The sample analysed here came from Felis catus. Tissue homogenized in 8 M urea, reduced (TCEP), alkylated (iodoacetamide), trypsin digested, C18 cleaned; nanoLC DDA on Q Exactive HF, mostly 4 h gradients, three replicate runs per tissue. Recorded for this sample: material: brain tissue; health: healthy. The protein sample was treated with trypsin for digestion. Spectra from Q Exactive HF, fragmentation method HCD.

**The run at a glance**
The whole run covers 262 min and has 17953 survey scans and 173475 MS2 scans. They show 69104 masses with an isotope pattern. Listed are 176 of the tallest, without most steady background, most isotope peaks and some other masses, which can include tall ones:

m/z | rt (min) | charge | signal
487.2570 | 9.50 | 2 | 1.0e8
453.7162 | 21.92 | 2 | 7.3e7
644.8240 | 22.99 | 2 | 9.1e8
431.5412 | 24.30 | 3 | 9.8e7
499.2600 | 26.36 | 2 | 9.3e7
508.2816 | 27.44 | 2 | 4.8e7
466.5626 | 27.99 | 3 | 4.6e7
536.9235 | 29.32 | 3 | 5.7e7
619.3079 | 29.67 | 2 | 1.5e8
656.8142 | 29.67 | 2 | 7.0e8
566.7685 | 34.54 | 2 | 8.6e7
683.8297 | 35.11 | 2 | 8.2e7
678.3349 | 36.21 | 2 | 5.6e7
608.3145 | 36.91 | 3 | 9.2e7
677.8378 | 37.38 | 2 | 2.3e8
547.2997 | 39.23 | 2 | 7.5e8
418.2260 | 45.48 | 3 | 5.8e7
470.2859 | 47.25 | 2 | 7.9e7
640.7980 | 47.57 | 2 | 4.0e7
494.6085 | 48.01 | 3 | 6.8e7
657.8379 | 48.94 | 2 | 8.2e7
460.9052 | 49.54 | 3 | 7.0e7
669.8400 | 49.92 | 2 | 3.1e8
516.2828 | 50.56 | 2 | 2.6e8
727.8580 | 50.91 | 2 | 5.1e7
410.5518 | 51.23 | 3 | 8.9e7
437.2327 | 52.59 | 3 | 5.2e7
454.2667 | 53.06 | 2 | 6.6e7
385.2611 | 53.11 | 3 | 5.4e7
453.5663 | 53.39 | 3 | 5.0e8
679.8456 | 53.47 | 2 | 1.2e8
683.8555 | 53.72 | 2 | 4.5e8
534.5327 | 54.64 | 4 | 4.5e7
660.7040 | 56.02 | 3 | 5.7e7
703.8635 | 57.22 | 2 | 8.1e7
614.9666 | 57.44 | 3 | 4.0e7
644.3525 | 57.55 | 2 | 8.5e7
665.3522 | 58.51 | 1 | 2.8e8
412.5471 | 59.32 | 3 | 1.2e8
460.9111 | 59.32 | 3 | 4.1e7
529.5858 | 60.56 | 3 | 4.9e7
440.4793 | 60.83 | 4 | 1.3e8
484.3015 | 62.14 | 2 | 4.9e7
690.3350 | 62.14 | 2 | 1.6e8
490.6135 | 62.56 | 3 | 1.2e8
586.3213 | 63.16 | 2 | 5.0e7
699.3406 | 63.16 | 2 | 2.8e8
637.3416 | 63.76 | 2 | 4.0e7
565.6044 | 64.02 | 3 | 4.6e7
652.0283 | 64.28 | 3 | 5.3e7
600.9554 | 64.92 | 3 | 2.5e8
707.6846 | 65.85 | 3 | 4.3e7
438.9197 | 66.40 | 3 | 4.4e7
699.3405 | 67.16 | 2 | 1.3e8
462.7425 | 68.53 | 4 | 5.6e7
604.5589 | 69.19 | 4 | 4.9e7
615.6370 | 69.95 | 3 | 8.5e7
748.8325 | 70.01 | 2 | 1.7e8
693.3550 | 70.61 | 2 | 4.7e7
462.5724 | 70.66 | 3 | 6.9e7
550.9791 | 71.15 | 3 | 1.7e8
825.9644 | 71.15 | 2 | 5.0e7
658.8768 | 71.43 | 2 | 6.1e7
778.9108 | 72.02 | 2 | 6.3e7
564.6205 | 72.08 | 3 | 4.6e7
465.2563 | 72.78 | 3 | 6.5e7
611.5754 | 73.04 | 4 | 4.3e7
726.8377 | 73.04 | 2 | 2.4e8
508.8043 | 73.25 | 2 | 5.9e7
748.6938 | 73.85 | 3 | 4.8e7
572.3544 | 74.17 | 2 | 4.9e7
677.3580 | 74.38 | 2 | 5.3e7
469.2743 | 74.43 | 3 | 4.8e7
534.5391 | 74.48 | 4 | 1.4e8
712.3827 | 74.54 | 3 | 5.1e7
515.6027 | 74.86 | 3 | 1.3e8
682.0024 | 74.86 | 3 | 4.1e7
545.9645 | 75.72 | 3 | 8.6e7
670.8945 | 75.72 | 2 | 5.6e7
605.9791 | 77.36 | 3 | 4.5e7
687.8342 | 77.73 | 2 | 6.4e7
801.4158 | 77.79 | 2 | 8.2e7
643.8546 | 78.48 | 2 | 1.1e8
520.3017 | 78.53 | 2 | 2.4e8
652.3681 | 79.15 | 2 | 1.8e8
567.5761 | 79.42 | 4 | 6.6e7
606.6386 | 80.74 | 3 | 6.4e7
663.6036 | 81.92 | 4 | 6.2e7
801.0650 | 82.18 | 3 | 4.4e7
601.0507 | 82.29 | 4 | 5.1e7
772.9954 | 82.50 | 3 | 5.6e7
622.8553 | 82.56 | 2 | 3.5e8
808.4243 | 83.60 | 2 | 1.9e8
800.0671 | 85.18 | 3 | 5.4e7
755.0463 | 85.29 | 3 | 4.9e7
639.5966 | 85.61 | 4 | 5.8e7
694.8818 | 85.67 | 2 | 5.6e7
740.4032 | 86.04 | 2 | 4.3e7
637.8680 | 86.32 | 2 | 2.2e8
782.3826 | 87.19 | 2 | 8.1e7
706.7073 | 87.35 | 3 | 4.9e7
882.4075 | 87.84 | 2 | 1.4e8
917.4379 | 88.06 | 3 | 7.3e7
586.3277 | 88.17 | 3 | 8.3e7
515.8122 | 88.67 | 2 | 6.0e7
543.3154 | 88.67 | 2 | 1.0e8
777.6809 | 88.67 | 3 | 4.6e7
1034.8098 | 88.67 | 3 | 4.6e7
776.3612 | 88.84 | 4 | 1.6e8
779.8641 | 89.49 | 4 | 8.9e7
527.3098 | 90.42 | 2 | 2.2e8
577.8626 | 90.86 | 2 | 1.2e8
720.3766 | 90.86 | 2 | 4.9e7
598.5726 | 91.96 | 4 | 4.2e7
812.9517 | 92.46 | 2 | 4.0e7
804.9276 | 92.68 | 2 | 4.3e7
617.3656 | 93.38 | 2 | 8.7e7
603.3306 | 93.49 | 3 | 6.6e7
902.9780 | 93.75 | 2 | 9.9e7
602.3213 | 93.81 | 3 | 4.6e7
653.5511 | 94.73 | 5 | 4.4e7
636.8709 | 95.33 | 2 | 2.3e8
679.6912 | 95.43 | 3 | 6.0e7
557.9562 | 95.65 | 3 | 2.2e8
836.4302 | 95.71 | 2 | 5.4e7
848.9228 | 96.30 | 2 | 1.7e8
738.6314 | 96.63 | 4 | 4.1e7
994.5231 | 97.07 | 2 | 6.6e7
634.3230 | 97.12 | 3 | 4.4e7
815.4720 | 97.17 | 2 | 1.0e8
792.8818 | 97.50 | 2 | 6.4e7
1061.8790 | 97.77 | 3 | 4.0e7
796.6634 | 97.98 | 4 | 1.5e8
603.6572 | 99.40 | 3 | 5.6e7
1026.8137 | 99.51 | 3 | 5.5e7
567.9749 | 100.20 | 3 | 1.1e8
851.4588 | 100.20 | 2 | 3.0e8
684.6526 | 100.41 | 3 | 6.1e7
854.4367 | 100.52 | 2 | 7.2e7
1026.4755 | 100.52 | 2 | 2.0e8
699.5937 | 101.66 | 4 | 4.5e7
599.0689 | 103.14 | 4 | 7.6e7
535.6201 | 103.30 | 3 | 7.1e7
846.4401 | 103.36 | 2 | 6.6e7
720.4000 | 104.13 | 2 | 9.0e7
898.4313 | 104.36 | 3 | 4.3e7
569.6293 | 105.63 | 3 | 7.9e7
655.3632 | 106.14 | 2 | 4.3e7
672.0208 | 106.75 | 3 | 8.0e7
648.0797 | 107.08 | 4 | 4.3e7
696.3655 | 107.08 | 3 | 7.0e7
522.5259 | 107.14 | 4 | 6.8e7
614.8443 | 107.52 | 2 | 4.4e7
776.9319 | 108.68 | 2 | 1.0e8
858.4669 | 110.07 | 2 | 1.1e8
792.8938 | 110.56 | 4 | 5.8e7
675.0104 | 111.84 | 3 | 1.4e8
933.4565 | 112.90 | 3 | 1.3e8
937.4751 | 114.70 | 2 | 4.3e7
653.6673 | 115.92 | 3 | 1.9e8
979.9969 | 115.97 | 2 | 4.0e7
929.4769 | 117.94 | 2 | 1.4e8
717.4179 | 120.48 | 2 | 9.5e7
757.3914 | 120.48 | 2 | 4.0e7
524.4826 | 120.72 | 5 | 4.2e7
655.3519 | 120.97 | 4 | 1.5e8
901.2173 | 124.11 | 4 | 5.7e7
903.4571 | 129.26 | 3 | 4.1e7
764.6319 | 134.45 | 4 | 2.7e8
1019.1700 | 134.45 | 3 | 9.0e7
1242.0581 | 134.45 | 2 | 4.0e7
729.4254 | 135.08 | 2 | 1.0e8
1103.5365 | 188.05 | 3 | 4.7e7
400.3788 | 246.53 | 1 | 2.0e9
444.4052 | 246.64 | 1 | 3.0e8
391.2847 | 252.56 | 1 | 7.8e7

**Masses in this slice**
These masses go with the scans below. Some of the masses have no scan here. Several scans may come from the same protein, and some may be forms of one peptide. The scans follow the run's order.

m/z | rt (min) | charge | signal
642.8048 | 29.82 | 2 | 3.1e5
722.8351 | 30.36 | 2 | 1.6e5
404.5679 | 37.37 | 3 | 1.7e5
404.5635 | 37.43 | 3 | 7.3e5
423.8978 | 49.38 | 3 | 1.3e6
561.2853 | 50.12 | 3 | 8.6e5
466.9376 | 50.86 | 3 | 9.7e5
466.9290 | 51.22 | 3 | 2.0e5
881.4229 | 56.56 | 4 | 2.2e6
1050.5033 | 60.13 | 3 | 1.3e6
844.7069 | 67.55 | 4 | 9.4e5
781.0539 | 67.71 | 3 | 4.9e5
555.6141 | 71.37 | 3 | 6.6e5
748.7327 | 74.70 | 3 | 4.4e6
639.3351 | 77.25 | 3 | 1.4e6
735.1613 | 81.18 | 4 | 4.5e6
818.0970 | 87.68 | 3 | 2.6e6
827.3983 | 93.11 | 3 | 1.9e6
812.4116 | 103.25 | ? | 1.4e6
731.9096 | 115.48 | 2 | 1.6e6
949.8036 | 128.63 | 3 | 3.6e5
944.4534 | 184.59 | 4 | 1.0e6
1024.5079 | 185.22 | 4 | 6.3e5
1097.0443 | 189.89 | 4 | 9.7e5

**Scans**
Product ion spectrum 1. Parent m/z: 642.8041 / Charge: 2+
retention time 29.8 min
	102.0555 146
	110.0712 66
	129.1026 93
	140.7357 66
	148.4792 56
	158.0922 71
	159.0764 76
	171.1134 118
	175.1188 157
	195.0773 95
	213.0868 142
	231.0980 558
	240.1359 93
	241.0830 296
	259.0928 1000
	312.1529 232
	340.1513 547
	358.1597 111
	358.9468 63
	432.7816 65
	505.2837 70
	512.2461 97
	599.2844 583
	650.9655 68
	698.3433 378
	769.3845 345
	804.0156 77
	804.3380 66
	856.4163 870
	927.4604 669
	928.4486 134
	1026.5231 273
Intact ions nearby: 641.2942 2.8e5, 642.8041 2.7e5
Peak annotations:
m/z 259.0928: b2
m/z 856.4163: y8
m/z 927.4604: y9
m/z 599.2844: y5
m/z 231.0980: a2
m/z 340.1513: b3-H2O
m/z 698.3433: y6
m/z 769.3845: y7
m/z 241.0830: b2-H2O
m/z 1026.5231: y10
m/z 175.1188: y1
m/z 102.0555: a1
m/z 171.1134: int(VA)
m/z 358.1597: b3
m/z 512.2461: y4
m/z 159.0764: int(AS)
m/z 158.0922: y1-NH3
Best hit: EEVASAVSSSYR
Estimated confidence: 99%

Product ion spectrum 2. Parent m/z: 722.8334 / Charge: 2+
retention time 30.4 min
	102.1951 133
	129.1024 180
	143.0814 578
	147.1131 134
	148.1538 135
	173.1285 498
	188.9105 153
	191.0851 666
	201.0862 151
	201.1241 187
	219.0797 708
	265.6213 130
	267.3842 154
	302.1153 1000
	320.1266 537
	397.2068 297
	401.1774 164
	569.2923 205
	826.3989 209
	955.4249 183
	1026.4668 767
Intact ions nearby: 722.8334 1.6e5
Peak annotations:
m/z 302.1153: b3-H2O
m/z 1026.4668: y9
m/z 219.0797: b2
m/z 191.0851: a2
m/z 320.1266: b3
m/z 173.1285: int(TV-CO)
m/z 397.2068: y3
m/z 826.3989: y7
m/z 569.2923: y5
m/z 201.1241: int(TV)
m/z 955.4249: y8
m/z 129.1024: y1-H2O
m/z 401.1774: b4-H2O
m/z 201.0862: int(AE)
m/z 147.1131: y1
Best hit: SMTVAEEQTASYK
Estimated confidence: 99%

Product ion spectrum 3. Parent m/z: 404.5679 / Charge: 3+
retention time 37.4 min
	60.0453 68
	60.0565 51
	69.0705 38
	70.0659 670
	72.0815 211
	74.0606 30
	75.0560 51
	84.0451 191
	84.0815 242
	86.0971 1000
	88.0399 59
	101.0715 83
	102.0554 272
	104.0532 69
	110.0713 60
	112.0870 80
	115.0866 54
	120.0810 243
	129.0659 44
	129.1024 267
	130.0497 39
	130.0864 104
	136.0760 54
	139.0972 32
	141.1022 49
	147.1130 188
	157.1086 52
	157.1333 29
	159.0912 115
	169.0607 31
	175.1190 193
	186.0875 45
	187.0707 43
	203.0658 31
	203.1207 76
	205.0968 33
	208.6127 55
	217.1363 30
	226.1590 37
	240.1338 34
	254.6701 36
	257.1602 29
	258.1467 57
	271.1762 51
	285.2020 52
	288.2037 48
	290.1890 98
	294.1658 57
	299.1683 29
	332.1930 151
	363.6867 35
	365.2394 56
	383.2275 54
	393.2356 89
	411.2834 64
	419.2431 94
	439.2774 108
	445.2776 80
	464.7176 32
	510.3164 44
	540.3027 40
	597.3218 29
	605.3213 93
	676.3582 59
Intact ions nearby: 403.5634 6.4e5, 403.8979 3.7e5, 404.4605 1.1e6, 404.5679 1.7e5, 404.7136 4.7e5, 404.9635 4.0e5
Peak annotations:
m/z 86.0971: imm. L/I
m/z 70.0659: imm. P
m/z 84.0815: imm. K-NH3
m/z 175.1190: y1
m/z 159.0912: imm. W
m/z 439.2774: b4
m/z 419.2431: y3
m/z 605.3213: y4
m/z 112.0870: imm. R-NH3
m/z 104.0532: imm. M
m/z 411.2834: a4
m/z 676.3582: y5
m/z 157.1086: y1-H2O
m/z 285.2020: b2
m/z 271.1762: y2-NH3
m/z 288.2037: y2
Best hit: RKPGPAWMLR
Estimated confidence: 99%

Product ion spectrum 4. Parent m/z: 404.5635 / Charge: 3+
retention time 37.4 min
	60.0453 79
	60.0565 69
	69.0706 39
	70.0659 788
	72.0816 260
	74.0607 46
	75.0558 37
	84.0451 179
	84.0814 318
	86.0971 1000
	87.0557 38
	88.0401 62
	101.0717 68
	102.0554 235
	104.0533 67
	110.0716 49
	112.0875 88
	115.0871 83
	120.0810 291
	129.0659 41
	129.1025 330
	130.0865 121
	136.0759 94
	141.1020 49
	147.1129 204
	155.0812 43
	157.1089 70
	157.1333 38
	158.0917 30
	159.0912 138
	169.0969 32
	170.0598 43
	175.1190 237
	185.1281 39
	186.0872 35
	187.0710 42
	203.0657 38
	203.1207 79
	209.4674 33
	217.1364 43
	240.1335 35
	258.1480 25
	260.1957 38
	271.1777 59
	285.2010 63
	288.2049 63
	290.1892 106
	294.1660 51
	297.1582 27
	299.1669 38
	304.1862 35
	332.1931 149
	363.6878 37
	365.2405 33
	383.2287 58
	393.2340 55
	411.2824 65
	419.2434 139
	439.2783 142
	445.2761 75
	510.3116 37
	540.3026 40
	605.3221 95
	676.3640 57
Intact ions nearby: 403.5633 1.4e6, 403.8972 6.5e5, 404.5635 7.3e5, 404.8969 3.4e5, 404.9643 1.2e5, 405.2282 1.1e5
The same precursor as scan 3 and at about the same time. Recurring here: that scan's b2, b4, y1, y2, y3, y4 and y5.
Peak annotations:
m/z 86.0971: imm. L/I
m/z 70.0659: imm. P
m/z 84.0814: imm. K-NH3
m/z 175.1190: y1
m/z 439.2783: b4
m/z 419.2434: y3
m/z 159.0912: imm. W
m/z 605.3221: y4
m/z 112.0875: imm. R-NH3
m/z 157.1089: y1-H2O
m/z 104.0533: imm. M
m/z 411.2824: a4
m/z 288.2049: y2
m/z 285.2010: b2
m/z 271.1777: y2-NH3
m/z 676.3640: y5
m/z 141.1020: int(PA-CO)
m/z 155.0812: int(PG)
m/z 304.1862: b6++
m/z 169.0969: int(PA)
m/z 158.0917: y1-NH3
Best hit: RKPGPAWMLR
Estimated confidence: 99%

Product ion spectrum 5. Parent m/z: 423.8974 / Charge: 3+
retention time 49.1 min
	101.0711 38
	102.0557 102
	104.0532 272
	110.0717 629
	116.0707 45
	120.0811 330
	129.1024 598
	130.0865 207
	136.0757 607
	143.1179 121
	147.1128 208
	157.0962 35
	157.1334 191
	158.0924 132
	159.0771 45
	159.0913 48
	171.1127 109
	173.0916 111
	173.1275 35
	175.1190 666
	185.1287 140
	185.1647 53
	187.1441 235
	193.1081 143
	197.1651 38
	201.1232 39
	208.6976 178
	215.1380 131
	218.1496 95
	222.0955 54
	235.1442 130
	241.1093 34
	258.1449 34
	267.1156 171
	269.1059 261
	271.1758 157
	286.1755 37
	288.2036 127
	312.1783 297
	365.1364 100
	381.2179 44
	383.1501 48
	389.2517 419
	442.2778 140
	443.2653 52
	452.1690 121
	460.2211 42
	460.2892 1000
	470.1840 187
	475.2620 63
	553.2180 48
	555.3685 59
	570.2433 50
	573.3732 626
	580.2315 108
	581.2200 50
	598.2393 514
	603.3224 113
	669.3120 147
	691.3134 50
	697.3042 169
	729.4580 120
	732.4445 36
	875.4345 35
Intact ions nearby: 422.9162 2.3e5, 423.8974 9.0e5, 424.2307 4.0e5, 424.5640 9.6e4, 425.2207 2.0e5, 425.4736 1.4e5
Peak annotations:
m/z 460.2892: y4
m/z 175.1190: y1
m/z 110.0717: imm. H
m/z 573.3732: y5
m/z 129.1024: int(GV-CO)
m/z 598.2393: b6
m/z 389.2517: y3
m/z 104.0532: imm. M
m/z 269.1059: b2
m/z 187.1441: int(TL-CO)
m/z 157.1334: int(LA-CO)
m/z 470.1840: b4
m/z 697.3042: b7
m/z 271.1758: y2-NH3
m/z 669.3120: a7
m/z 185.1287: int(LA)
m/z 442.2778: y4-H2O
m/z 158.0924: y1-NH3
m/z 215.1380: int(TL)
m/z 288.2036: y2
m/z 452.1690: b4-H2O
m/z 729.4580: y7
m/z 173.0916: int(AT)
m/z 580.2315: b6-H2O
m/z 365.1364: b3-H2O
m/z 555.3685: y5-H2O
m/z 443.2653: y4-NH3
m/z 570.2433: a6
m/z 581.2200: b6-NH3
m/z 383.1501: b3
m/z 159.0771: int(SA)
m/z 286.1755: int(LAT)
m/z 157.0962: int(GV)
m/z 241.1093: a2
Best hit: HMNSAGVLATLR
Estimated confidence: 99%

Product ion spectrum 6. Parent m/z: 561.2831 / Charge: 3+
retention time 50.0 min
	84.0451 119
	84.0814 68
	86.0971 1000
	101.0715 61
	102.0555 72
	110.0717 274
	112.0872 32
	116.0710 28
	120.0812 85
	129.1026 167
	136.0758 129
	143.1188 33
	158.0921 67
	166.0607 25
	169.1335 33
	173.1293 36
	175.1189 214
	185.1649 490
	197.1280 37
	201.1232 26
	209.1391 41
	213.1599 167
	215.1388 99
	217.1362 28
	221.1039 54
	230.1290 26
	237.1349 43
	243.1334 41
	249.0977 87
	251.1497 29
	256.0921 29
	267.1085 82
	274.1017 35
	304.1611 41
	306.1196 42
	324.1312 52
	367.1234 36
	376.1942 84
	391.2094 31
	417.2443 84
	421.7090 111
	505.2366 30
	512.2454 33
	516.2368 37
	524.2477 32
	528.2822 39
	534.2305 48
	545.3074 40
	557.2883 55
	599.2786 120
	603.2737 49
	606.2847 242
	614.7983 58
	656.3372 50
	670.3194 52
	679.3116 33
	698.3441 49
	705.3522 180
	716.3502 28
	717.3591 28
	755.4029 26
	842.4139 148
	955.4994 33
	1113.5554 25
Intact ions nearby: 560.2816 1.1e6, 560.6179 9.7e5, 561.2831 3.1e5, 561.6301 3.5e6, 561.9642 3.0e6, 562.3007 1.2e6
Relative to scan 1, this peptide measures about 397.23 Da heavier. Recurring here: that scan's y1, y4, y5 and y6. Moved by the same mass: scan 1's b2 to 656.3372 (b5 here), b3 to 755.4029 (b6 here).
Peak annotations:
m/z 86.0971: imm. L/I
m/z 175.1189: y1
m/z 136.0758: imm. Y
m/z 599.2786: y5
m/z 84.0451: imm. E-H2O
m/z 376.1942: y7-H2O++
m/z 102.0555: imm. E
m/z 158.0921: y1-NH3
m/z 101.0715: a1
m/z 656.3372: b5
m/z 698.3441: y6
m/z 512.2454: y4
m/z 112.0872: imm. R-NH3
m/z 755.4029: b6
Best hit: QIREEVASAVSSSYR
Estimated confidence: 90%

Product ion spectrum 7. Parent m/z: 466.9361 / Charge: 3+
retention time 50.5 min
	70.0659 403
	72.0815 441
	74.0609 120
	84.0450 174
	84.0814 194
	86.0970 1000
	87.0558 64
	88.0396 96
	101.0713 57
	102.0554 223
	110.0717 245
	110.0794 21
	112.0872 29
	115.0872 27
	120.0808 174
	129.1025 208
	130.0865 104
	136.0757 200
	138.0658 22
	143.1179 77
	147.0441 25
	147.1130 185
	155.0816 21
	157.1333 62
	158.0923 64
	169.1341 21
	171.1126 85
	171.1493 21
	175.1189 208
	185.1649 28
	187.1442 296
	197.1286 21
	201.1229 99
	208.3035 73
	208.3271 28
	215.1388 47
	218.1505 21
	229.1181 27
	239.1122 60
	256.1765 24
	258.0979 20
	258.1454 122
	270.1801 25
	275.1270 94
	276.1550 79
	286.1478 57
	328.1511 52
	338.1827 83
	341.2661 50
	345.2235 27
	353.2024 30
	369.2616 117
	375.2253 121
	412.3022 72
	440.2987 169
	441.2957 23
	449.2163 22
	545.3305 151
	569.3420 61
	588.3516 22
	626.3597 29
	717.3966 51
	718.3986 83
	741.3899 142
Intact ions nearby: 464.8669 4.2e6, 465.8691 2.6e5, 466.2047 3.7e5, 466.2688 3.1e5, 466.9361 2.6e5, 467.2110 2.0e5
Peak annotations:
m/z 86.0970: imm. L/I
m/z 72.0815: imm. V
m/z 102.0554: imm. E
m/z 129.1025: y1-H2O
m/z 84.0814: imm. K-NH3
m/z 147.1130: y1
m/z 120.0808: b2-NH3++
m/z 84.0450: imm. E-H2O
m/z 440.2987: b4
m/z 545.3305: y5
m/z 741.3899: b7
m/z 258.1454: y2-H2O
m/z 375.2253: y3
m/z 74.0609: y1++
m/z 369.2616: b3
m/z 130.0865: y1-NH3
m/z 201.1229: int(DL-CO)
m/z 88.0396: imm. D
m/z 171.1126: int(LG)
m/z 276.1550: y2
m/z 143.1179: int(LG-CO)
m/z 412.3022: a4
m/z 569.3420: b5
m/z 341.2661: a3
m/z 112.0872: imm. R-NH3
m/z 626.3597: b6
m/z 229.1181: int(DL)
m/z 270.1801: int(GIV)
m/z 256.1765: b2
Best hit: RVLAEGDLGIVEK
Estimated confidence: 99%

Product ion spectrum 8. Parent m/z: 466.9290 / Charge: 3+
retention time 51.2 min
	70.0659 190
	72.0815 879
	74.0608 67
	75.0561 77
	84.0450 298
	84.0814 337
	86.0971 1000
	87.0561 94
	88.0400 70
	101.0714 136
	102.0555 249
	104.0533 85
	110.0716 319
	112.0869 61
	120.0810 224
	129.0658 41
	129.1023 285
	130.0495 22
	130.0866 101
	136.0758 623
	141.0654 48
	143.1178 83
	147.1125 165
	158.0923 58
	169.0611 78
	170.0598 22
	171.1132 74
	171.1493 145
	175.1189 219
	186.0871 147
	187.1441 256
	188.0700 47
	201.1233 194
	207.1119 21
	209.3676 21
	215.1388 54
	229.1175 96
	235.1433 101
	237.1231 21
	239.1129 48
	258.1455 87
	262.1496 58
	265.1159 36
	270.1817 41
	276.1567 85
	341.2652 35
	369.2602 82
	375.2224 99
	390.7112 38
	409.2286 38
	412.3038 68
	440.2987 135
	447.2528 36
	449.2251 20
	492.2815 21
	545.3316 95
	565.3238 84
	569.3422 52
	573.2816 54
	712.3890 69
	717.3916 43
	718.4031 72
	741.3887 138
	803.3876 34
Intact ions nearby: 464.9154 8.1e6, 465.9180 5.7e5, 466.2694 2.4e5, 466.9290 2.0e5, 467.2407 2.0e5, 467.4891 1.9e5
Same precursor as scan 7. Recurring here: scan 7's b4, b5, b7, y1, y1++, y2, y3 and y5.
Peak annotations:
m/z 86.0971: imm. L/I
m/z 72.0815: imm. V
m/z 84.0814: imm. K-NH3
m/z 84.0450: imm. E-H2O
m/z 129.1023: y1-H2O
m/z 102.0555: imm. E
m/z 120.0810: b2-NH3++
m/z 147.1125: y1
m/z 741.3887: b7
m/z 440.2987: b4
m/z 130.0866: y1-NH3
m/z 375.2224: y3
m/z 545.3316: y5
m/z 258.1455: y2-H2O
m/z 276.1567: y2
m/z 369.2602: b3
m/z 88.0400: imm. D
m/z 412.3038: a4
m/z 74.0608: y1++
m/z 112.0869: imm. R-NH3
m/z 569.3422: b5
m/z 270.1817: int(GIV)
m/z 447.2528: b9-H2O++
m/z 341.2652: a3
Best hit: RVLAEGDLGIVEK
Estimated confidence: 90%

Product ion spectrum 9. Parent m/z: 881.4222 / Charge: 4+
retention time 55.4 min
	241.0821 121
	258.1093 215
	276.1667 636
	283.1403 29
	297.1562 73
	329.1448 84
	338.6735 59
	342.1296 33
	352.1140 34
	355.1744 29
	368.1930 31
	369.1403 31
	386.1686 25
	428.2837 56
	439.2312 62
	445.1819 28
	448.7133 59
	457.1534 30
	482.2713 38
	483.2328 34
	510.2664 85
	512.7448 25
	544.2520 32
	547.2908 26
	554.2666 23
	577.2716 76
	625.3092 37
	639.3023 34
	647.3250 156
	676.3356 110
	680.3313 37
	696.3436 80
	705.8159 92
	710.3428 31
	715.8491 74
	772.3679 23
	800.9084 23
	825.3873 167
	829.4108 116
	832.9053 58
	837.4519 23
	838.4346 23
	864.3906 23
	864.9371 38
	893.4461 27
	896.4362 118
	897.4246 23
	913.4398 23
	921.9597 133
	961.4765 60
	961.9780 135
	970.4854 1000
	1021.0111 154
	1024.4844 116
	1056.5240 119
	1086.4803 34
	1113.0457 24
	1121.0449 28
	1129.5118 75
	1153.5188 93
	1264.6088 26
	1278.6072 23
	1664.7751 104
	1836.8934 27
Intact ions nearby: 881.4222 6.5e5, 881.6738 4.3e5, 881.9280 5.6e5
Peak annotations:
m/z 970.4854: y21++
m/z 276.1667: y2
m/z 258.1093: int(QE)
m/z 825.3873: b8
m/z 647.3250: y21+++
m/z 1021.0111: y22++
m/z 961.9780: y21-NH3++
m/z 921.9597: y20++
m/z 1056.5240: y23++
m/z 896.4362: b9
m/z 829.4108: y17++
m/z 1024.4844: b10
m/z 676.3356: y5
m/z 1153.5188: b11
m/z 510.2664: int(PAQAAA)
m/z 329.1448: int(EAQ)
m/z 696.3436: b7
m/z 715.8491: y14++
m/z 297.1562: int(PAQ)
m/z 439.2312: int(PAQAA)
m/z 961.4765: y21-H2O++
m/z 338.6735: y5++
m/z 864.9371: y18++
m/z 680.3313: y13++
m/z 625.3092: b6
m/z 483.2328: b4
m/z 1086.4803: y10-NH3
m/z 368.1930: int(PAQA)
m/z 355.1744: b3
m/z 283.1403: int(PGGA)
m/z 1121.0449: y24++
m/z 893.4461: y19++
m/z 547.2908: y4
m/z 386.1686: int(QEQ)
m/z 913.4398: y20-NH3++
m/z 800.9084: y16++
m/z 554.2666: b5
Best hit: WPAQAAAEAQEQEATPGGAGGLAAGKPSGADERDTR with an M+1 precursor
Estimated confidence: 85%
Close rivals: PWAQAAAEAQEQEATPGGAGGLAAGKPSGADERDTR with an M+1 precursor - 10%
The peaks leave doubt about the order of one residue pair.

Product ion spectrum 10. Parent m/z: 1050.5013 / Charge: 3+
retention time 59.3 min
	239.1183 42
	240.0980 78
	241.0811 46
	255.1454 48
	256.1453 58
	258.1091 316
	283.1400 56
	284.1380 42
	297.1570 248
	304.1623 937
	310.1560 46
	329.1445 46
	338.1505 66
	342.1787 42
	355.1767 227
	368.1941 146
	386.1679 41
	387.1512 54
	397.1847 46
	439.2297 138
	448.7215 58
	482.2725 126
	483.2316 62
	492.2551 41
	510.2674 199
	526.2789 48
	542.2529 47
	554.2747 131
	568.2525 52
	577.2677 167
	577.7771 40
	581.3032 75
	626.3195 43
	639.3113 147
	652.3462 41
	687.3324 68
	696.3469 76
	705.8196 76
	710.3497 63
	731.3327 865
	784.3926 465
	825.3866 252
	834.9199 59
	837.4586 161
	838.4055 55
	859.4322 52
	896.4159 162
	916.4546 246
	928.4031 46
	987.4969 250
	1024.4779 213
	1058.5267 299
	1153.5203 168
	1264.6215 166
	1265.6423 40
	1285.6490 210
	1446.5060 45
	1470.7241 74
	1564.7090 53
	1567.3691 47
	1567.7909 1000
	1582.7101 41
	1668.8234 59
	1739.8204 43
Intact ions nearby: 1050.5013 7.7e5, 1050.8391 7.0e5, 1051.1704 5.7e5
Peak annotations:
m/z 1567.7909: y18
m/z 304.1623: y2
m/z 731.3327: y7
m/z 784.3926: y18++
m/z 258.1091: int(QE)
m/z 1058.5267: y11
m/z 825.3866: b8
m/z 987.4969: y10
m/z 297.1570: int(PAQ)
m/z 916.4546: y9
m/z 355.1767: b3
m/z 1024.4779: b10
m/z 1285.6490: y14
m/z 510.2674: int(PAQAAA)
m/z 1153.5203: b11
m/z 896.4159: b9
m/z 368.1941: int(PAQA)
m/z 439.2297: int(PAQAA)
m/z 554.2747: b5
m/z 240.0980: int(QE-H2O)
m/z 696.3469: b7
m/z 1470.7241: y17
m/z 483.2316: b4
m/z 1668.8234: y19
m/z 834.9199: y19++
m/z 256.1453: a2
m/z 283.1400: int(PGGA)
m/z 387.1512: int(EQE)
m/z 1564.7090: b15-H2O
m/z 859.4322: y8
m/z 526.2789: a5
m/z 329.1445: int(EAQ)
m/z 397.1847: int(PGGAGG)
m/z 284.1380: b2
m/z 342.1787: int(AQAA)
m/z 386.1679: int(QEQ)
m/z 1582.7101: b15
Best hit: WPAQAAAEAQEQEATPGGAGGLAAGKPSGADER
Estimated confidence: 65%
Close rivals: PWAQAAAEAQEQEATPGGAGGLAAGKPSGADER - 35%
The peaks leave doubt about the order of one residue pair.

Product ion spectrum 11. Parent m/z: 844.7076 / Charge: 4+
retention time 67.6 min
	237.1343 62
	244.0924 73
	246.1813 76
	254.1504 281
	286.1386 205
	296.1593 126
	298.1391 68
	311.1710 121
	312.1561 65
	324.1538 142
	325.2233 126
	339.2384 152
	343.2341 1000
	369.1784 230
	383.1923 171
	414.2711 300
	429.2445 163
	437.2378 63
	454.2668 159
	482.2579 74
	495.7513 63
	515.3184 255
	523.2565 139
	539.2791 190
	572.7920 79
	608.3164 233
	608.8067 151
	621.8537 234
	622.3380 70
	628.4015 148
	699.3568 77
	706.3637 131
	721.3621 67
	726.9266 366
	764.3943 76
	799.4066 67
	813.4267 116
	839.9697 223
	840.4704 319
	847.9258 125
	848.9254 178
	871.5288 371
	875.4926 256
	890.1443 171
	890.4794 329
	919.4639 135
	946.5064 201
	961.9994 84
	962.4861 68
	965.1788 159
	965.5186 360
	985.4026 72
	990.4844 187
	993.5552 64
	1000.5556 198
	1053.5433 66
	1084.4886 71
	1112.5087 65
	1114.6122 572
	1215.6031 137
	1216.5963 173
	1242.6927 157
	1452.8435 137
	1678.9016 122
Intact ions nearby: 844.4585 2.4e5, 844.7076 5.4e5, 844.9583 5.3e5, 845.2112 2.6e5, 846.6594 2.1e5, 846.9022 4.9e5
Peak annotations:
m/z 343.2341: y3
m/z 1114.6122: y11
m/z 871.5288: y9
m/z 726.9266: y14++
m/z 965.5186: y28+++ M+1
m/z 890.4794: y25+++ M+1
m/z 840.4704: y16++ M+1
m/z 414.2711: y4
m/z 254.1504: int(GPV)
m/z 875.4926: y17++
m/z 515.3184: y5
m/z 621.8537: y12++
m/z 839.9697: y16++
m/z 286.1386: b3
m/z 1000.5556: y10
m/z 539.2791: b6
m/z 848.9254: b17++
m/z 890.1443: y25+++
m/z 383.1923: b4
m/z 454.2668: a5
m/z 965.1788: y28+++
m/z 1242.6927: y12
m/z 339.2384: int(PLK)
m/z 628.4015: y6
m/z 324.1538: int(PEP)
m/z 1452.8435: y14
m/z 325.2233: y3-H2O
m/z 311.1710: int(GPVG)
m/z 813.4267: b16++
m/z 961.9994: b19++
m/z 246.1813: y2
m/z 482.2579: b5
m/z 244.0924: int(DQ)
m/z 298.1391: int(APE)
m/z 993.5552: y19++
m/z 437.2378: int(PEPL)
m/z 237.1343: int(HV)
Best hit: DLGPVGPAPVKDQDHVAPEPLKNEGSVITAPVK with an M+1 precursor
Estimated confidence: 98%

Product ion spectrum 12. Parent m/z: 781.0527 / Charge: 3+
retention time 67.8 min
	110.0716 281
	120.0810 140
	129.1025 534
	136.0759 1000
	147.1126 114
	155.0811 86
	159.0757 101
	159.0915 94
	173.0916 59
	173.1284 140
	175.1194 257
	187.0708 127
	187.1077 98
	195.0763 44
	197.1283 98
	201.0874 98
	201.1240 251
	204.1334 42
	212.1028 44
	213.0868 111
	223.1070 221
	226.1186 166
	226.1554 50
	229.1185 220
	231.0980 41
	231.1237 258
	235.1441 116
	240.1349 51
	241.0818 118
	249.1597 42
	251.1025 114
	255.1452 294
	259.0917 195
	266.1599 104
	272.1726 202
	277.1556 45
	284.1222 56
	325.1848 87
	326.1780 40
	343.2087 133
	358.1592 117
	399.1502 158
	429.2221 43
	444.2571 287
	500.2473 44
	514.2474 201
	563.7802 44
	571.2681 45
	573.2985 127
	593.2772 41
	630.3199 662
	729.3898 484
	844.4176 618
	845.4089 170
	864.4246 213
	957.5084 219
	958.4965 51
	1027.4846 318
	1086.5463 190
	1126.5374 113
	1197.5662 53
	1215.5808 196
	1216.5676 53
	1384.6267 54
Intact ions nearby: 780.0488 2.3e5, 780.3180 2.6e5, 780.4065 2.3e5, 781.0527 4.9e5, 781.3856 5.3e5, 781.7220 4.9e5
Peak annotations:
m/z 136.0759: imm. Y
m/z 630.3199: y6
m/z 844.4176: y8
m/z 729.3898: y7
m/z 1027.4846: b9
m/z 255.1452: y2-NH3
m/z 444.2571: y4
m/z 110.0716: imm. H
m/z 175.1194: y1
m/z 201.1240: int(SL)
m/z 229.1185: int(VE)
m/z 957.5084: y9
m/z 864.4246: b8
m/z 272.1726: y2
m/z 514.2474: b9++
m/z 1215.5808: y11
m/z 259.0917: int(EE)
m/z 1086.5463: y10
m/z 399.1502: int(PDAD)
m/z 173.1284: int(SL-CO)
m/z 343.2087: y3
m/z 187.0708: int(DA)
m/z 573.2985: y5
m/z 241.0818: int(EE-H2O)
m/z 358.1592: int(VEE)
m/z 213.0868: int(PD)
m/z 266.1599: b2
m/z 159.0757: int(DA-CO)
m/z 155.0811: int(TA-H2O)
m/z 173.0916: int(TA)
m/z 284.1222: int(PDA)
m/z 1384.6267: b12
m/z 1197.5662: y11-H2O
m/z 277.1556: int(LY)
m/z 563.7802: b10++
m/z 249.1597: int(LY-CO)
m/z 231.0980: int(ET)
m/z 326.1780: y3-NH3
Best hit: KHPDADSLYVEEIDVGETAPR
Estimated confidence: 99%

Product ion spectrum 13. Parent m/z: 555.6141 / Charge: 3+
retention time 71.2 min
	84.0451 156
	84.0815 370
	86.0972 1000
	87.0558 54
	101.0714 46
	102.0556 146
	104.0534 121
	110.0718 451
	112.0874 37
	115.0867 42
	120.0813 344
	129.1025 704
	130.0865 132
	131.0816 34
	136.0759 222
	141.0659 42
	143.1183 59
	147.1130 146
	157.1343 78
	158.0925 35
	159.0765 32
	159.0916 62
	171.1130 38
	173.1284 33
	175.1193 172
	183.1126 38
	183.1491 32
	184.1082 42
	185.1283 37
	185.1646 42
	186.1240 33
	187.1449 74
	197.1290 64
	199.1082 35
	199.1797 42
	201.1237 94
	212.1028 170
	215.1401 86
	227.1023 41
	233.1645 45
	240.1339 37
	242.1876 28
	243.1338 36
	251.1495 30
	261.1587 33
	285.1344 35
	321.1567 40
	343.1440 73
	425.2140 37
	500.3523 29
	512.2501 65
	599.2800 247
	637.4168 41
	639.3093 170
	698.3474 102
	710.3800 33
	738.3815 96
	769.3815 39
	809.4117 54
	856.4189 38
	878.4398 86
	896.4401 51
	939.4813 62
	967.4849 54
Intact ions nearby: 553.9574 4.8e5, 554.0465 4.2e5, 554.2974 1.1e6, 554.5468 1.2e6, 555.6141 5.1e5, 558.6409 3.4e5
Against scan 6, the neutral mass is about 17.01 Da lighter. The peaks in common include that scan's y1, y4, y5 and y6. Shifted by that mass: that scan's b6 to 738.3815.
Peak annotations:
m/z 86.0972: imm. L/I
m/z 599.2800: y5
m/z 136.0759: imm. Y
m/z 175.1193: y1
m/z 639.3093: b5
m/z 84.0451: a1
m/z 102.0556: imm. E
m/z 698.3474: y6
m/z 738.3815: b6
m/z 878.4398: b8-H2O
m/z 512.2501: y4
m/z 197.1290: a2
m/z 967.4849: b9
m/z 809.4117: b7
m/z 896.4401: b8
m/z 101.0714: imm. Q
m/z 321.1567: y2-NH3
m/z 769.3815: y7
m/z 856.4189: y8
m/z 112.0874: imm. R-NH3
m/z 425.2140: y3
m/z 158.0925: y1-NH3
m/z 710.3800: a6
Best hit: (pyro)-QIREEVASAVSSSYR
Estimated confidence: 99%

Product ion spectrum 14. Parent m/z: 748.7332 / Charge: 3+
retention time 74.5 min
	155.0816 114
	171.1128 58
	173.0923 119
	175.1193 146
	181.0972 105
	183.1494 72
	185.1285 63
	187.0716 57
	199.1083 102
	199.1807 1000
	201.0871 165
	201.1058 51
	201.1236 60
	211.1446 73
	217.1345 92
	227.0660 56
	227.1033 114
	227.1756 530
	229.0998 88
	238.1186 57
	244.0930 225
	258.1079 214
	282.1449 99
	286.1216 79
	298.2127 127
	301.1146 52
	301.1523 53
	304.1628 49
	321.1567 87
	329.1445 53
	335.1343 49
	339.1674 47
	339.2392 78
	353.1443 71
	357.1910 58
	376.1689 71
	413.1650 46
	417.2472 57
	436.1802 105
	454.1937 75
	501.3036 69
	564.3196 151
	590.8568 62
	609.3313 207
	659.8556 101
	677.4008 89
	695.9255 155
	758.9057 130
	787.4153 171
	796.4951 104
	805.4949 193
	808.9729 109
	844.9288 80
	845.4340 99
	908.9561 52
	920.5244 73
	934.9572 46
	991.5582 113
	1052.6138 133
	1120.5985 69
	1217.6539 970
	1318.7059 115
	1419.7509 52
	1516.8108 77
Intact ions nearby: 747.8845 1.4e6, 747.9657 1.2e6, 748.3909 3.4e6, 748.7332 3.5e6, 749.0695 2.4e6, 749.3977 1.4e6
Peak annotations:
m/z 244.0930: b2
m/z 695.9255: y14++
m/z 1052.6138: y11
m/z 808.9729: y16++
m/z 796.4951: y8
m/z 339.2392: y3-H2O
m/z 501.3036: y5
m/z 590.8568: y12++
m/z 227.0660: b2-NH3
m/z 301.1146: b3
Best hit: DQGPMVPEPLKGQAPVVSGPLK
Estimated confidence: 90%

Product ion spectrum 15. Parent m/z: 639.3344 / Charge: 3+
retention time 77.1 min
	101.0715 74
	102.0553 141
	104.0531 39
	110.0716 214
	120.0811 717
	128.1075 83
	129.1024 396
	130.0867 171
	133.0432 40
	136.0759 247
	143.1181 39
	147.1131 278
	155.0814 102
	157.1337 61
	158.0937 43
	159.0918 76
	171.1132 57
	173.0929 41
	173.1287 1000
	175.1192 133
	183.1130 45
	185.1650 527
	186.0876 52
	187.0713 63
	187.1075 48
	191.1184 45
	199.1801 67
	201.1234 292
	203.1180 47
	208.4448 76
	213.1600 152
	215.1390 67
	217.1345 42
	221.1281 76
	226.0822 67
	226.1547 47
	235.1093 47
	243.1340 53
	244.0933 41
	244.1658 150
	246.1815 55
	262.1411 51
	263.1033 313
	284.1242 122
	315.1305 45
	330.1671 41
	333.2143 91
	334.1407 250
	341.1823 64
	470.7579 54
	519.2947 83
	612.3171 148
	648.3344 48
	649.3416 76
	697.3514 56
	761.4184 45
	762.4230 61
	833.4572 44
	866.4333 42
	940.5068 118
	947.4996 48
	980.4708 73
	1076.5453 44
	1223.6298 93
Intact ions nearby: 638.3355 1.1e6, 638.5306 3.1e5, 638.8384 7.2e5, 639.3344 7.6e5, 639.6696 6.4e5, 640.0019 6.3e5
Peak annotations:
m/z 120.0811: imm. F
m/z 185.1650: a2
m/z 129.1024: y1-H2O
m/z 147.1131: y1
m/z 334.1407: int(FDA)
m/z 130.0867: y1-NH3
m/z 213.1600: b2
m/z 244.1658: y2
m/z 612.3171: y11++
m/z 102.0553: imm. E
m/z 284.1242: int(PGE)
m/z 940.5068: y8
m/z 1223.6298: y11
m/z 341.1823: y3-NH3
m/z 697.3514: int(PDKELN)
m/z 470.7579: y8++
m/z 226.1547: y2-H2O
Best hit: IVFDAFPGEPDKELNPK
Estimated confidence: 90%
Probably mixed in: SLENAIEWSVK (2+), giving b2 201.1234, y2 246.1815, b3 330.1671, y3 333.2143, y4 519.2947, y5 648.3344, y6 761.4184

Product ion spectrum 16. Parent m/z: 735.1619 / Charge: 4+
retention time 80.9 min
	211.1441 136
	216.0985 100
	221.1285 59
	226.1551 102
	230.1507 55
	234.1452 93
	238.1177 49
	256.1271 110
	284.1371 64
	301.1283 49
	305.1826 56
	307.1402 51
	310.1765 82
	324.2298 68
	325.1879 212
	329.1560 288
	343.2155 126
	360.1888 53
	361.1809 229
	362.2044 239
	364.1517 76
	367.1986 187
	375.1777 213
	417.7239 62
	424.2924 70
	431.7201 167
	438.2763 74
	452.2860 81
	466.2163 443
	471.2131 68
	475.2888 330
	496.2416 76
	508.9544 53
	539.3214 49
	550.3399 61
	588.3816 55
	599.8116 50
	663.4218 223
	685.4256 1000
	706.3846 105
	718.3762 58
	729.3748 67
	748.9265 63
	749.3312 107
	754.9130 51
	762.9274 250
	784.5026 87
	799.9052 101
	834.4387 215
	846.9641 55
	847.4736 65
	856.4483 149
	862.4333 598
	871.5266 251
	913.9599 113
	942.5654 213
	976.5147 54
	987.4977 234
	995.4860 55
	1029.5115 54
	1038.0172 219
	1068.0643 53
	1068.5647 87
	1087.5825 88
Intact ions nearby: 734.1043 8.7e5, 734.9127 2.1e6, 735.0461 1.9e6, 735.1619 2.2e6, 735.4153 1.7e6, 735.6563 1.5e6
Peak annotations:
m/z 685.4256: y7
m/z 862.4333: b7
m/z 466.2163: b4
m/z 475.2888: y5
m/z 329.1560: b3
m/z 871.5266: y9
m/z 762.9274: b13++
m/z 362.2044: y4
m/z 663.4218: int(PKPVQI)
m/z 834.4387: a7
m/z 942.5654: y10
m/z 375.1777: b6++
m/z 325.1879: int(PVQ)
m/z 431.7201: b7++
m/z 211.1441: int(IP)
m/z 343.2155: y7++
m/z 706.3846: b12++
m/z 226.1551: int(PK)
m/z 216.0985: int(SQ)
m/z 234.1452: y2
m/z 1087.5825: b9
m/z 1068.5647: b20-NH3++
m/z 452.2860: int(PILGA)
m/z 324.2298: int(PIL)
m/z 550.3399: int(PKPVQ)
m/z 718.3762: b20+++
m/z 305.1826: y3
m/z 846.9641: b15++
m/z 1068.0643: b20-H2O++
m/z 508.9544: b13+++
m/z 539.3214: int(PILGAS)
Best hit: RGDHPWIPKPVQIPASSQASVPILGASK with an M+1 precursor
Estimated confidence: 95%

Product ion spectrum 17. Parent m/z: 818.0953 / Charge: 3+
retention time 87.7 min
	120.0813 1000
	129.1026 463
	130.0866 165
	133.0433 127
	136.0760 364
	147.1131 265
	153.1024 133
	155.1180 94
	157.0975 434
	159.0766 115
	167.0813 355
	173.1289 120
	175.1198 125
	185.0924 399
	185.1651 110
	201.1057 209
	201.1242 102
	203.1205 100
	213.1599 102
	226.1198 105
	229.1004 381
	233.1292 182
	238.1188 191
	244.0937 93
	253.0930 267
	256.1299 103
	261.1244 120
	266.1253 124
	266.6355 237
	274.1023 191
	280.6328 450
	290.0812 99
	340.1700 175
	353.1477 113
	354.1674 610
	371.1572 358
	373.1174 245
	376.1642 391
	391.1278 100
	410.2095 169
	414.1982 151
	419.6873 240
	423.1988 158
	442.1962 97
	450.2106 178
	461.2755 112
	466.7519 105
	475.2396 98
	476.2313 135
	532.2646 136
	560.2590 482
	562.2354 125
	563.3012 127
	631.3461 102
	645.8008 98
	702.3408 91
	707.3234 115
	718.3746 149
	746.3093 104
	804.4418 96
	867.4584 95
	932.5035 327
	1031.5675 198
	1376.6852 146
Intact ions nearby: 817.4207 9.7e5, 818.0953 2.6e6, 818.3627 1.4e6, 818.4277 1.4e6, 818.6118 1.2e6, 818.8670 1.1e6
Peak annotations:
m/z 129.1026: y1-H2O
m/z 932.5035: b8
m/z 147.1131: y1
m/z 1031.5675: b9
m/z 410.2095: y8++
m/z 130.0866: y1-NH3
m/z 718.3746: y7
m/z 563.3012: b5
m/z 133.0433: imm. C(cam)
m/z 466.7519: b8++
m/z 631.3461: y6
m/z 201.1242: y2-NH3
m/z 804.4418: b7
m/z 702.3408: b12-H2O++
Best hit: IPQSHIQQVC(cam)ETVLTSGENLAK
Estimated confidence: 90%

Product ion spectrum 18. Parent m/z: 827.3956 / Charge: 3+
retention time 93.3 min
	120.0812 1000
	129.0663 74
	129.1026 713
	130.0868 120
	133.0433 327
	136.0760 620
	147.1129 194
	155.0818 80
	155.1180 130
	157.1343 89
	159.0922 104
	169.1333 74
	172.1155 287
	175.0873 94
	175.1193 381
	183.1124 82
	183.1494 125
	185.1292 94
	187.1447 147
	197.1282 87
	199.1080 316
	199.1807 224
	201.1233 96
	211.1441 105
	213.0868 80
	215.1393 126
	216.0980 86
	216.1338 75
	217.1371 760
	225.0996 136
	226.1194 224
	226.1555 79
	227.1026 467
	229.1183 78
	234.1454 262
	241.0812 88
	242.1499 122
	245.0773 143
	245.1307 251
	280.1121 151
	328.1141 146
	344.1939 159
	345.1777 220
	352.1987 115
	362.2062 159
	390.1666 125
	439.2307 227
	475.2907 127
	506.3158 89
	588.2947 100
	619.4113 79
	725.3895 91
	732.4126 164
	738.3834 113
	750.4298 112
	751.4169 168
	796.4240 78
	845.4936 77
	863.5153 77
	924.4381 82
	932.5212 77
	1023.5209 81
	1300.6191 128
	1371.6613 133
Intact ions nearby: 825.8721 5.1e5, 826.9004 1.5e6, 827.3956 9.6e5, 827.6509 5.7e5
Peak annotations:
m/z 120.0812: imm. F
m/z 217.1371: a2
m/z 136.0760: imm. Y
m/z 175.1193: y1
m/z 245.1307: b2
m/z 328.1141: int(DPD)
m/z 1371.6613: y12
m/z 1300.6191: y11
m/z 738.3834: y6
m/z 924.4381: y8
m/z 1023.5209: y9
Best hit: MIATDPDDIHAYNVADFESLSR
Estimated confidence: 75%

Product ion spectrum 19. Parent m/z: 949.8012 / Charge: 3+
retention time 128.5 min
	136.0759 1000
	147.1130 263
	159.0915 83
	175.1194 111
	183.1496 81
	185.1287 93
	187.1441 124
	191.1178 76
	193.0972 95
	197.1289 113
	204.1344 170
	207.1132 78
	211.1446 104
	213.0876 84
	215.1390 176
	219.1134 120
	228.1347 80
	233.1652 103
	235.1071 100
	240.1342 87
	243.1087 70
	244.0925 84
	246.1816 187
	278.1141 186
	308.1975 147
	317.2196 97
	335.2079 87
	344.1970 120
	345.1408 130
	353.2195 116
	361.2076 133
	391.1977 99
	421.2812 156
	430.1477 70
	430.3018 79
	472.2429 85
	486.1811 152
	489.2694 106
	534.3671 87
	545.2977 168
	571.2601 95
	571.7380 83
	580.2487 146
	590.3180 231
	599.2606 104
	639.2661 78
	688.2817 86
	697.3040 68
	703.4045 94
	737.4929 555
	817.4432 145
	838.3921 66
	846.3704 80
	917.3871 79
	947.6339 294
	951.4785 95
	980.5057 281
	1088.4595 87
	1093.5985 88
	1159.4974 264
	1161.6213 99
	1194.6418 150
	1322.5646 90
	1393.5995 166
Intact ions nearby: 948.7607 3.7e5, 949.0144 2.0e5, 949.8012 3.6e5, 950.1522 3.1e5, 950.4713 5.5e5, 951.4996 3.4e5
Peak annotations:
m/z 136.0759: imm. Y
m/z 980.5057: y8
m/z 1159.4974: b12
m/z 147.1130: y1
m/z 590.3180: y5
m/z 246.1816: y2
m/z 278.1141: b3
m/z 215.1390: int(LT)
m/z 1393.5995: b14
m/z 1194.6418: y10
m/z 580.2487: b12++
m/z 817.4432: y7
m/z 361.2076: y3
m/z 345.1408: int(TQD)
m/z 187.1441: int(LT-CO)
m/z 219.1134: int(AF)
m/z 197.1289: int(LT-H2O)
m/z 489.2694: y4
m/z 235.1071: int(AY)
m/z 391.1977: b4
m/z 193.0972: a2
m/z 703.4045: y6
m/z 1322.5646: b13
m/z 1093.5985: y9
m/z 1088.4595: b11
m/z 688.2817: b6
m/z 472.2429: y4-NH3
m/z 244.0925: int(QD)
m/z 571.7380: b12-NH3++
m/z 846.3704: b8
m/z 228.1347: int(NL)
m/z 917.3871: b9
m/z 207.1132: int(AY-CO)
m/z 191.1178: int(AF-CO)
m/z 243.1087: int(AGN)
m/z 697.3040: b14++
Best hit: GYGLC(cam)HGTAGNAYAFLTLYNLTQDVK
Estimated confidence: 99%

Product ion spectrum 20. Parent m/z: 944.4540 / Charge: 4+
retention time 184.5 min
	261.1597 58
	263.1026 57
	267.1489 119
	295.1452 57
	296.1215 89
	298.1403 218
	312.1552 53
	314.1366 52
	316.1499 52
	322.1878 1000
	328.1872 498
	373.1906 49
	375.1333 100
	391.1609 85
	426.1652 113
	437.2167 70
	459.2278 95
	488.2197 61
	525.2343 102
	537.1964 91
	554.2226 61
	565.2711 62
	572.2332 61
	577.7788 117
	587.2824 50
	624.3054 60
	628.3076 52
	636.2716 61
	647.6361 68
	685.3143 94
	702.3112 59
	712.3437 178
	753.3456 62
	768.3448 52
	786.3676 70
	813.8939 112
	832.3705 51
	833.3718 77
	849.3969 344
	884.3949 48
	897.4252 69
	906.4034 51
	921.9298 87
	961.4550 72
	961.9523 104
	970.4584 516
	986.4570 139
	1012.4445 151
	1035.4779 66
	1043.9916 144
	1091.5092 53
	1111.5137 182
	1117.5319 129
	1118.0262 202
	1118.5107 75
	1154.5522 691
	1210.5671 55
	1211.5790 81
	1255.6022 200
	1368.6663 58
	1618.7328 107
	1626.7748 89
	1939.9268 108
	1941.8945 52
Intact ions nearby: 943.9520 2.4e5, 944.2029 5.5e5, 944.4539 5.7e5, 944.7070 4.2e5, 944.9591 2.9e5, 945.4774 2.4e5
Peak annotations:
m/z 322.1878: y2
m/z 328.1872: b3
m/z 849.3969: b7
m/z 298.1403: int(VES-H2O)
m/z 1111.5137: b9
m/z 1012.4445: b8
m/z 426.1652: int(DFY)
m/z 525.2343: int(DFYV)
m/z 375.1333: int(MQD)
m/z 459.2278: b4
m/z 391.1609: int(QDF)
m/z 1211.5790: b10 M+1
m/z 833.3718: y6-H2O
m/z 1118.5107: y19++
m/z 786.3676: y13++
m/z 437.2167: y3
m/z 488.2197: int(LMQD)
m/z 554.2226: int(QDFY)
m/z 572.2332: int(PSEGSN)
m/z 702.3112: b6
m/z 1210.5671: b10
m/z 314.1366: int(PSE)
m/z 316.1499: int(VES)
m/z 1941.8945: y17
m/z 832.3705: b7-NH3
m/z 587.2824: b5
m/z 373.1906: int(LMQ)
Best hit: DVLMQDFYVVESIFFPSEGSNLTPAHHYNDFR
Estimated confidence: 90%

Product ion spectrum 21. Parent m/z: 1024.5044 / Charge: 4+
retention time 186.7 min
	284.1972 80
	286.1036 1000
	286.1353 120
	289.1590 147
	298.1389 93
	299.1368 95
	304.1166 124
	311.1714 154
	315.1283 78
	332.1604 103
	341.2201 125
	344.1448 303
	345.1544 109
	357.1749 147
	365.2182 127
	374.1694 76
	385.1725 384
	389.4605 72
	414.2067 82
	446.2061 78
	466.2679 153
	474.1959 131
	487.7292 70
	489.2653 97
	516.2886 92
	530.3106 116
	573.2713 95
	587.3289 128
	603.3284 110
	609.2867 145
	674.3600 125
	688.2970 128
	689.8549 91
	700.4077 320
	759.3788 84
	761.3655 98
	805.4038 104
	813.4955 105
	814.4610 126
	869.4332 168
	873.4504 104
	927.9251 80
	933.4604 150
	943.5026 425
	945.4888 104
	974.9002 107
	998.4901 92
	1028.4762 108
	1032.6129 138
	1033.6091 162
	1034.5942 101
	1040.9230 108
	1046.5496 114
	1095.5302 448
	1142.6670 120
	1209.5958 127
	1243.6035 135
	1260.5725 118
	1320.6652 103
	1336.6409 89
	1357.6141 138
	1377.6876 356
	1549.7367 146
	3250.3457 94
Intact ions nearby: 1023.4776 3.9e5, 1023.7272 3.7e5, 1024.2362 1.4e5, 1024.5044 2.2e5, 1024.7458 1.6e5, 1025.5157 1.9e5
Peak annotations:
m/z 286.1036: b3-H2O
m/z 385.1725: b4-H2O
m/z 1377.6876: y12
m/z 466.2679: y4
m/z 933.4604: y8
m/z 1549.7367: y14
m/z 1209.5958: y10
m/z 674.3600: y6
m/z 304.1166: b3
m/z 1046.5496: y9
m/z 603.3284: y5
m/z 345.1544: int(TGW)
m/z 1028.4762: y18-H2O++
m/z 805.4038: y7
m/z 945.4888: b17-H2O++
m/z 332.1604: int(PAY)
m/z 446.2061: int(TGWT)
Best hit: DSTVYTGWTGISLLYLHLYDVFGDPAYLQMAHGYVK with an M+1 precursor
Estimated confidence: 90%

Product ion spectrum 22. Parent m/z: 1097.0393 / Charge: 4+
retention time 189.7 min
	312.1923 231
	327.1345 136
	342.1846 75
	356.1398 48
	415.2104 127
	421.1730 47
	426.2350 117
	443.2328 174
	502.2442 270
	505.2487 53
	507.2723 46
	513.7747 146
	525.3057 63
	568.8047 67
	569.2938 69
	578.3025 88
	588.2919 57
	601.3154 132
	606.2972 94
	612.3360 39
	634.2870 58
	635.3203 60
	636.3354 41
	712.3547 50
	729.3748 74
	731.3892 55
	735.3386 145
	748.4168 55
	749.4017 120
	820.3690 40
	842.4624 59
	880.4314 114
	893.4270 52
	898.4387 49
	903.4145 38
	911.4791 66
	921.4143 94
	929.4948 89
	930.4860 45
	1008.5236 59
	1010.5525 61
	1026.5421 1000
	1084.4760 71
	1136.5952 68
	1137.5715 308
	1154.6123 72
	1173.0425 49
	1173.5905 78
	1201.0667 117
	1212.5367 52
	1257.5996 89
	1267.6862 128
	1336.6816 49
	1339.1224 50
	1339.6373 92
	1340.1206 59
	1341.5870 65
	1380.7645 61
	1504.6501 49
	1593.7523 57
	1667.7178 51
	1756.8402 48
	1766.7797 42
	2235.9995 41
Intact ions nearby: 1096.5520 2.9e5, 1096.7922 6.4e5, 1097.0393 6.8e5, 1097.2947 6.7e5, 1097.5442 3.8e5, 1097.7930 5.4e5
Peak annotations:
m/z 1026.5421: y9
m/z 1137.5715: y10-NH3
m/z 502.2442: y4
m/z 312.1923: b3
m/z 443.2328: b4
m/z 513.7747: y9++
m/z 735.3386: b6
m/z 327.1345: int(YY)
m/z 601.3154: y5
m/z 1267.6862: y11
m/z 415.2104: y3
m/z 426.2350: int(LQPS)
m/z 1201.0667: b21++
m/z 921.4143: b7
m/z 606.2972: b5
m/z 1257.5996: b22++
m/z 929.4948: y8
m/z 578.3025: a5
m/z 342.1846: int(PLM)
m/z 729.3748: y6
m/z 1154.6123: y10
m/z 1084.4760: b8
m/z 569.2938: y10-NH3++
m/z 1136.5952: y10-H2O
m/z 568.8047: y10-H2O++
m/z 911.4791: y8-H2O
m/z 1341.5870: b10
m/z 525.3057: int(PSLQV)
m/z 1380.7645: y12
m/z 842.4624: y7
m/z 1008.5236: y9-H2O
m/z 634.2870: int(PLMYE)
m/z 588.2919: b5-H2O
m/z 505.2487: int(PLMY)
m/z 1212.5367: b9
m/z 893.4270: a7
m/z 1667.7178: b12
m/z 1339.1224: b23++
m/z 712.3547: y6-NH3
m/z 1504.6501: b11
m/z 356.1398: int(SHM)
m/z 421.1730: int(YQE)
m/z 1766.7797: b13
m/z 820.3690: int(PLMYEW)
m/z 612.3360: int(PSLQVS)
m/z 903.4145: b7-H2O
Best hit: TPLMYEWYQEYYVGAAHGLAGIYYYLLQPSLQVSHMK with an M+2 precursor
Estimated confidence: 99%

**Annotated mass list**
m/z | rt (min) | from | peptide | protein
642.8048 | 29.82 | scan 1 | EEVASAVSSSYR | MAP6
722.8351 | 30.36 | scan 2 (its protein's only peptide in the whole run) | SMTVAEEQTASYK | MAP4 (rests on one peptide)
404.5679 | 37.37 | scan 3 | RKPGPAWMLR | MAP6
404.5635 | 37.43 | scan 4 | RKPGPAWMLR | MAP6
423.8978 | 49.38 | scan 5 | HMNSAGVLATLR | BPNT1
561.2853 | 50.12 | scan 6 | QIREEVASAVSSSYR | MAP6
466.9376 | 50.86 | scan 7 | RVLAEGDLGIVEK | BPNT1
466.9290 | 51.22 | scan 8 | RVLAEGDLGIVEK | BPNT1
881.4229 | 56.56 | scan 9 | WPAQAAAEAQEQEATPGGAGGLAAGKPSGADERDTR with an M+1 precursor | MAP6
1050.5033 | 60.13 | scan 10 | WPAQAAAEAQEQEATPGGAGGLAAGKPSGADER (uncertain) | MAP6, if the peptide is right
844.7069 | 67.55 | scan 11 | DLGPVGPAPVKDQDHVAPEPLKNEGSVITAPVK with an M+1 precursor | MAP6
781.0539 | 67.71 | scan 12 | KHPDADSLYVEEIDVGETAPR | AIMP1
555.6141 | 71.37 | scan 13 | (pyro)-QIREEVASAVSSSYR | MAP6
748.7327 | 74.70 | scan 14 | DQGPMVPEPLKGQAPVVSGPLK | MAP6
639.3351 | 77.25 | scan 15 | IVFDAFPGEPDKELNPK | AIMP1
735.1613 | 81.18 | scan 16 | RGDHPWIPKPVQIPASSQASVPILGASK with an M+1 precursor | MAP6
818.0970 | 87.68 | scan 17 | IPQSHIQQVC(cam)ETVLTSGENLAK | LANCL1
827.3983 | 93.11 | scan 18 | MIATDPDDIHAYNVADFESLSR (uncertain) | COL12A1, if the peptide is right
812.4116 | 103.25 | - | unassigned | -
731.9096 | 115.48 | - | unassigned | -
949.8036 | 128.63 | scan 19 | GYGLC(cam)HGTAGNAYAFLTLYNLTQDVK | LANCL1
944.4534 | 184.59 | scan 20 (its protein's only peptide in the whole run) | DVLMQDFYVVESIFFPSEGSNLTPAHHYNDFR | PIP5K1A (rests on one peptide)
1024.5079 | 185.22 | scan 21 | DSTVYTGWTGISLLYLHLYDVFGDPAYLQMAHGYVK with an M+1 precursor | LANCL1
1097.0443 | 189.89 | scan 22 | TPLMYEWYQEYYVGAAHGLAGIYYYLLQPSLQVSHMK with an M+2 precursor | LANCL1

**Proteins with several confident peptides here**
- Scans 1, 3, 4, 6, 9, 11, 13, 14 and 16: 7 peptides of Microtubule associated protein 6 (MAP6, A0ABI7ZTN6). These scans cover residues 170-197, 206-251, 290-304 and 486-540 of its 770 residues. Scan 10 may belong here too.
- Scans 5, 7 and 8: 2 peptides of 3'(2'),5'-bisphosphate nucleotidase 1 (BPNT1, M3XEI7). These scans cover residues 28-40 and 293-304 of its 323 residues.
- Scans 12 and 15: 2 peptides of tRNA-binding domain-containing protein (AIMP1, A0ABI7ZJ97). These scans cover residues 173-193 and 257-273 of its 318 residues.
- Scans 17, 19, 21 and 22: 4 peptides of Glutathione S-transferase LANCL1 (LANCL1, A0ABI7Z5W9). These scans cover residues 67-102, 183-204, 212-248 and 327-352 of its 408 residues.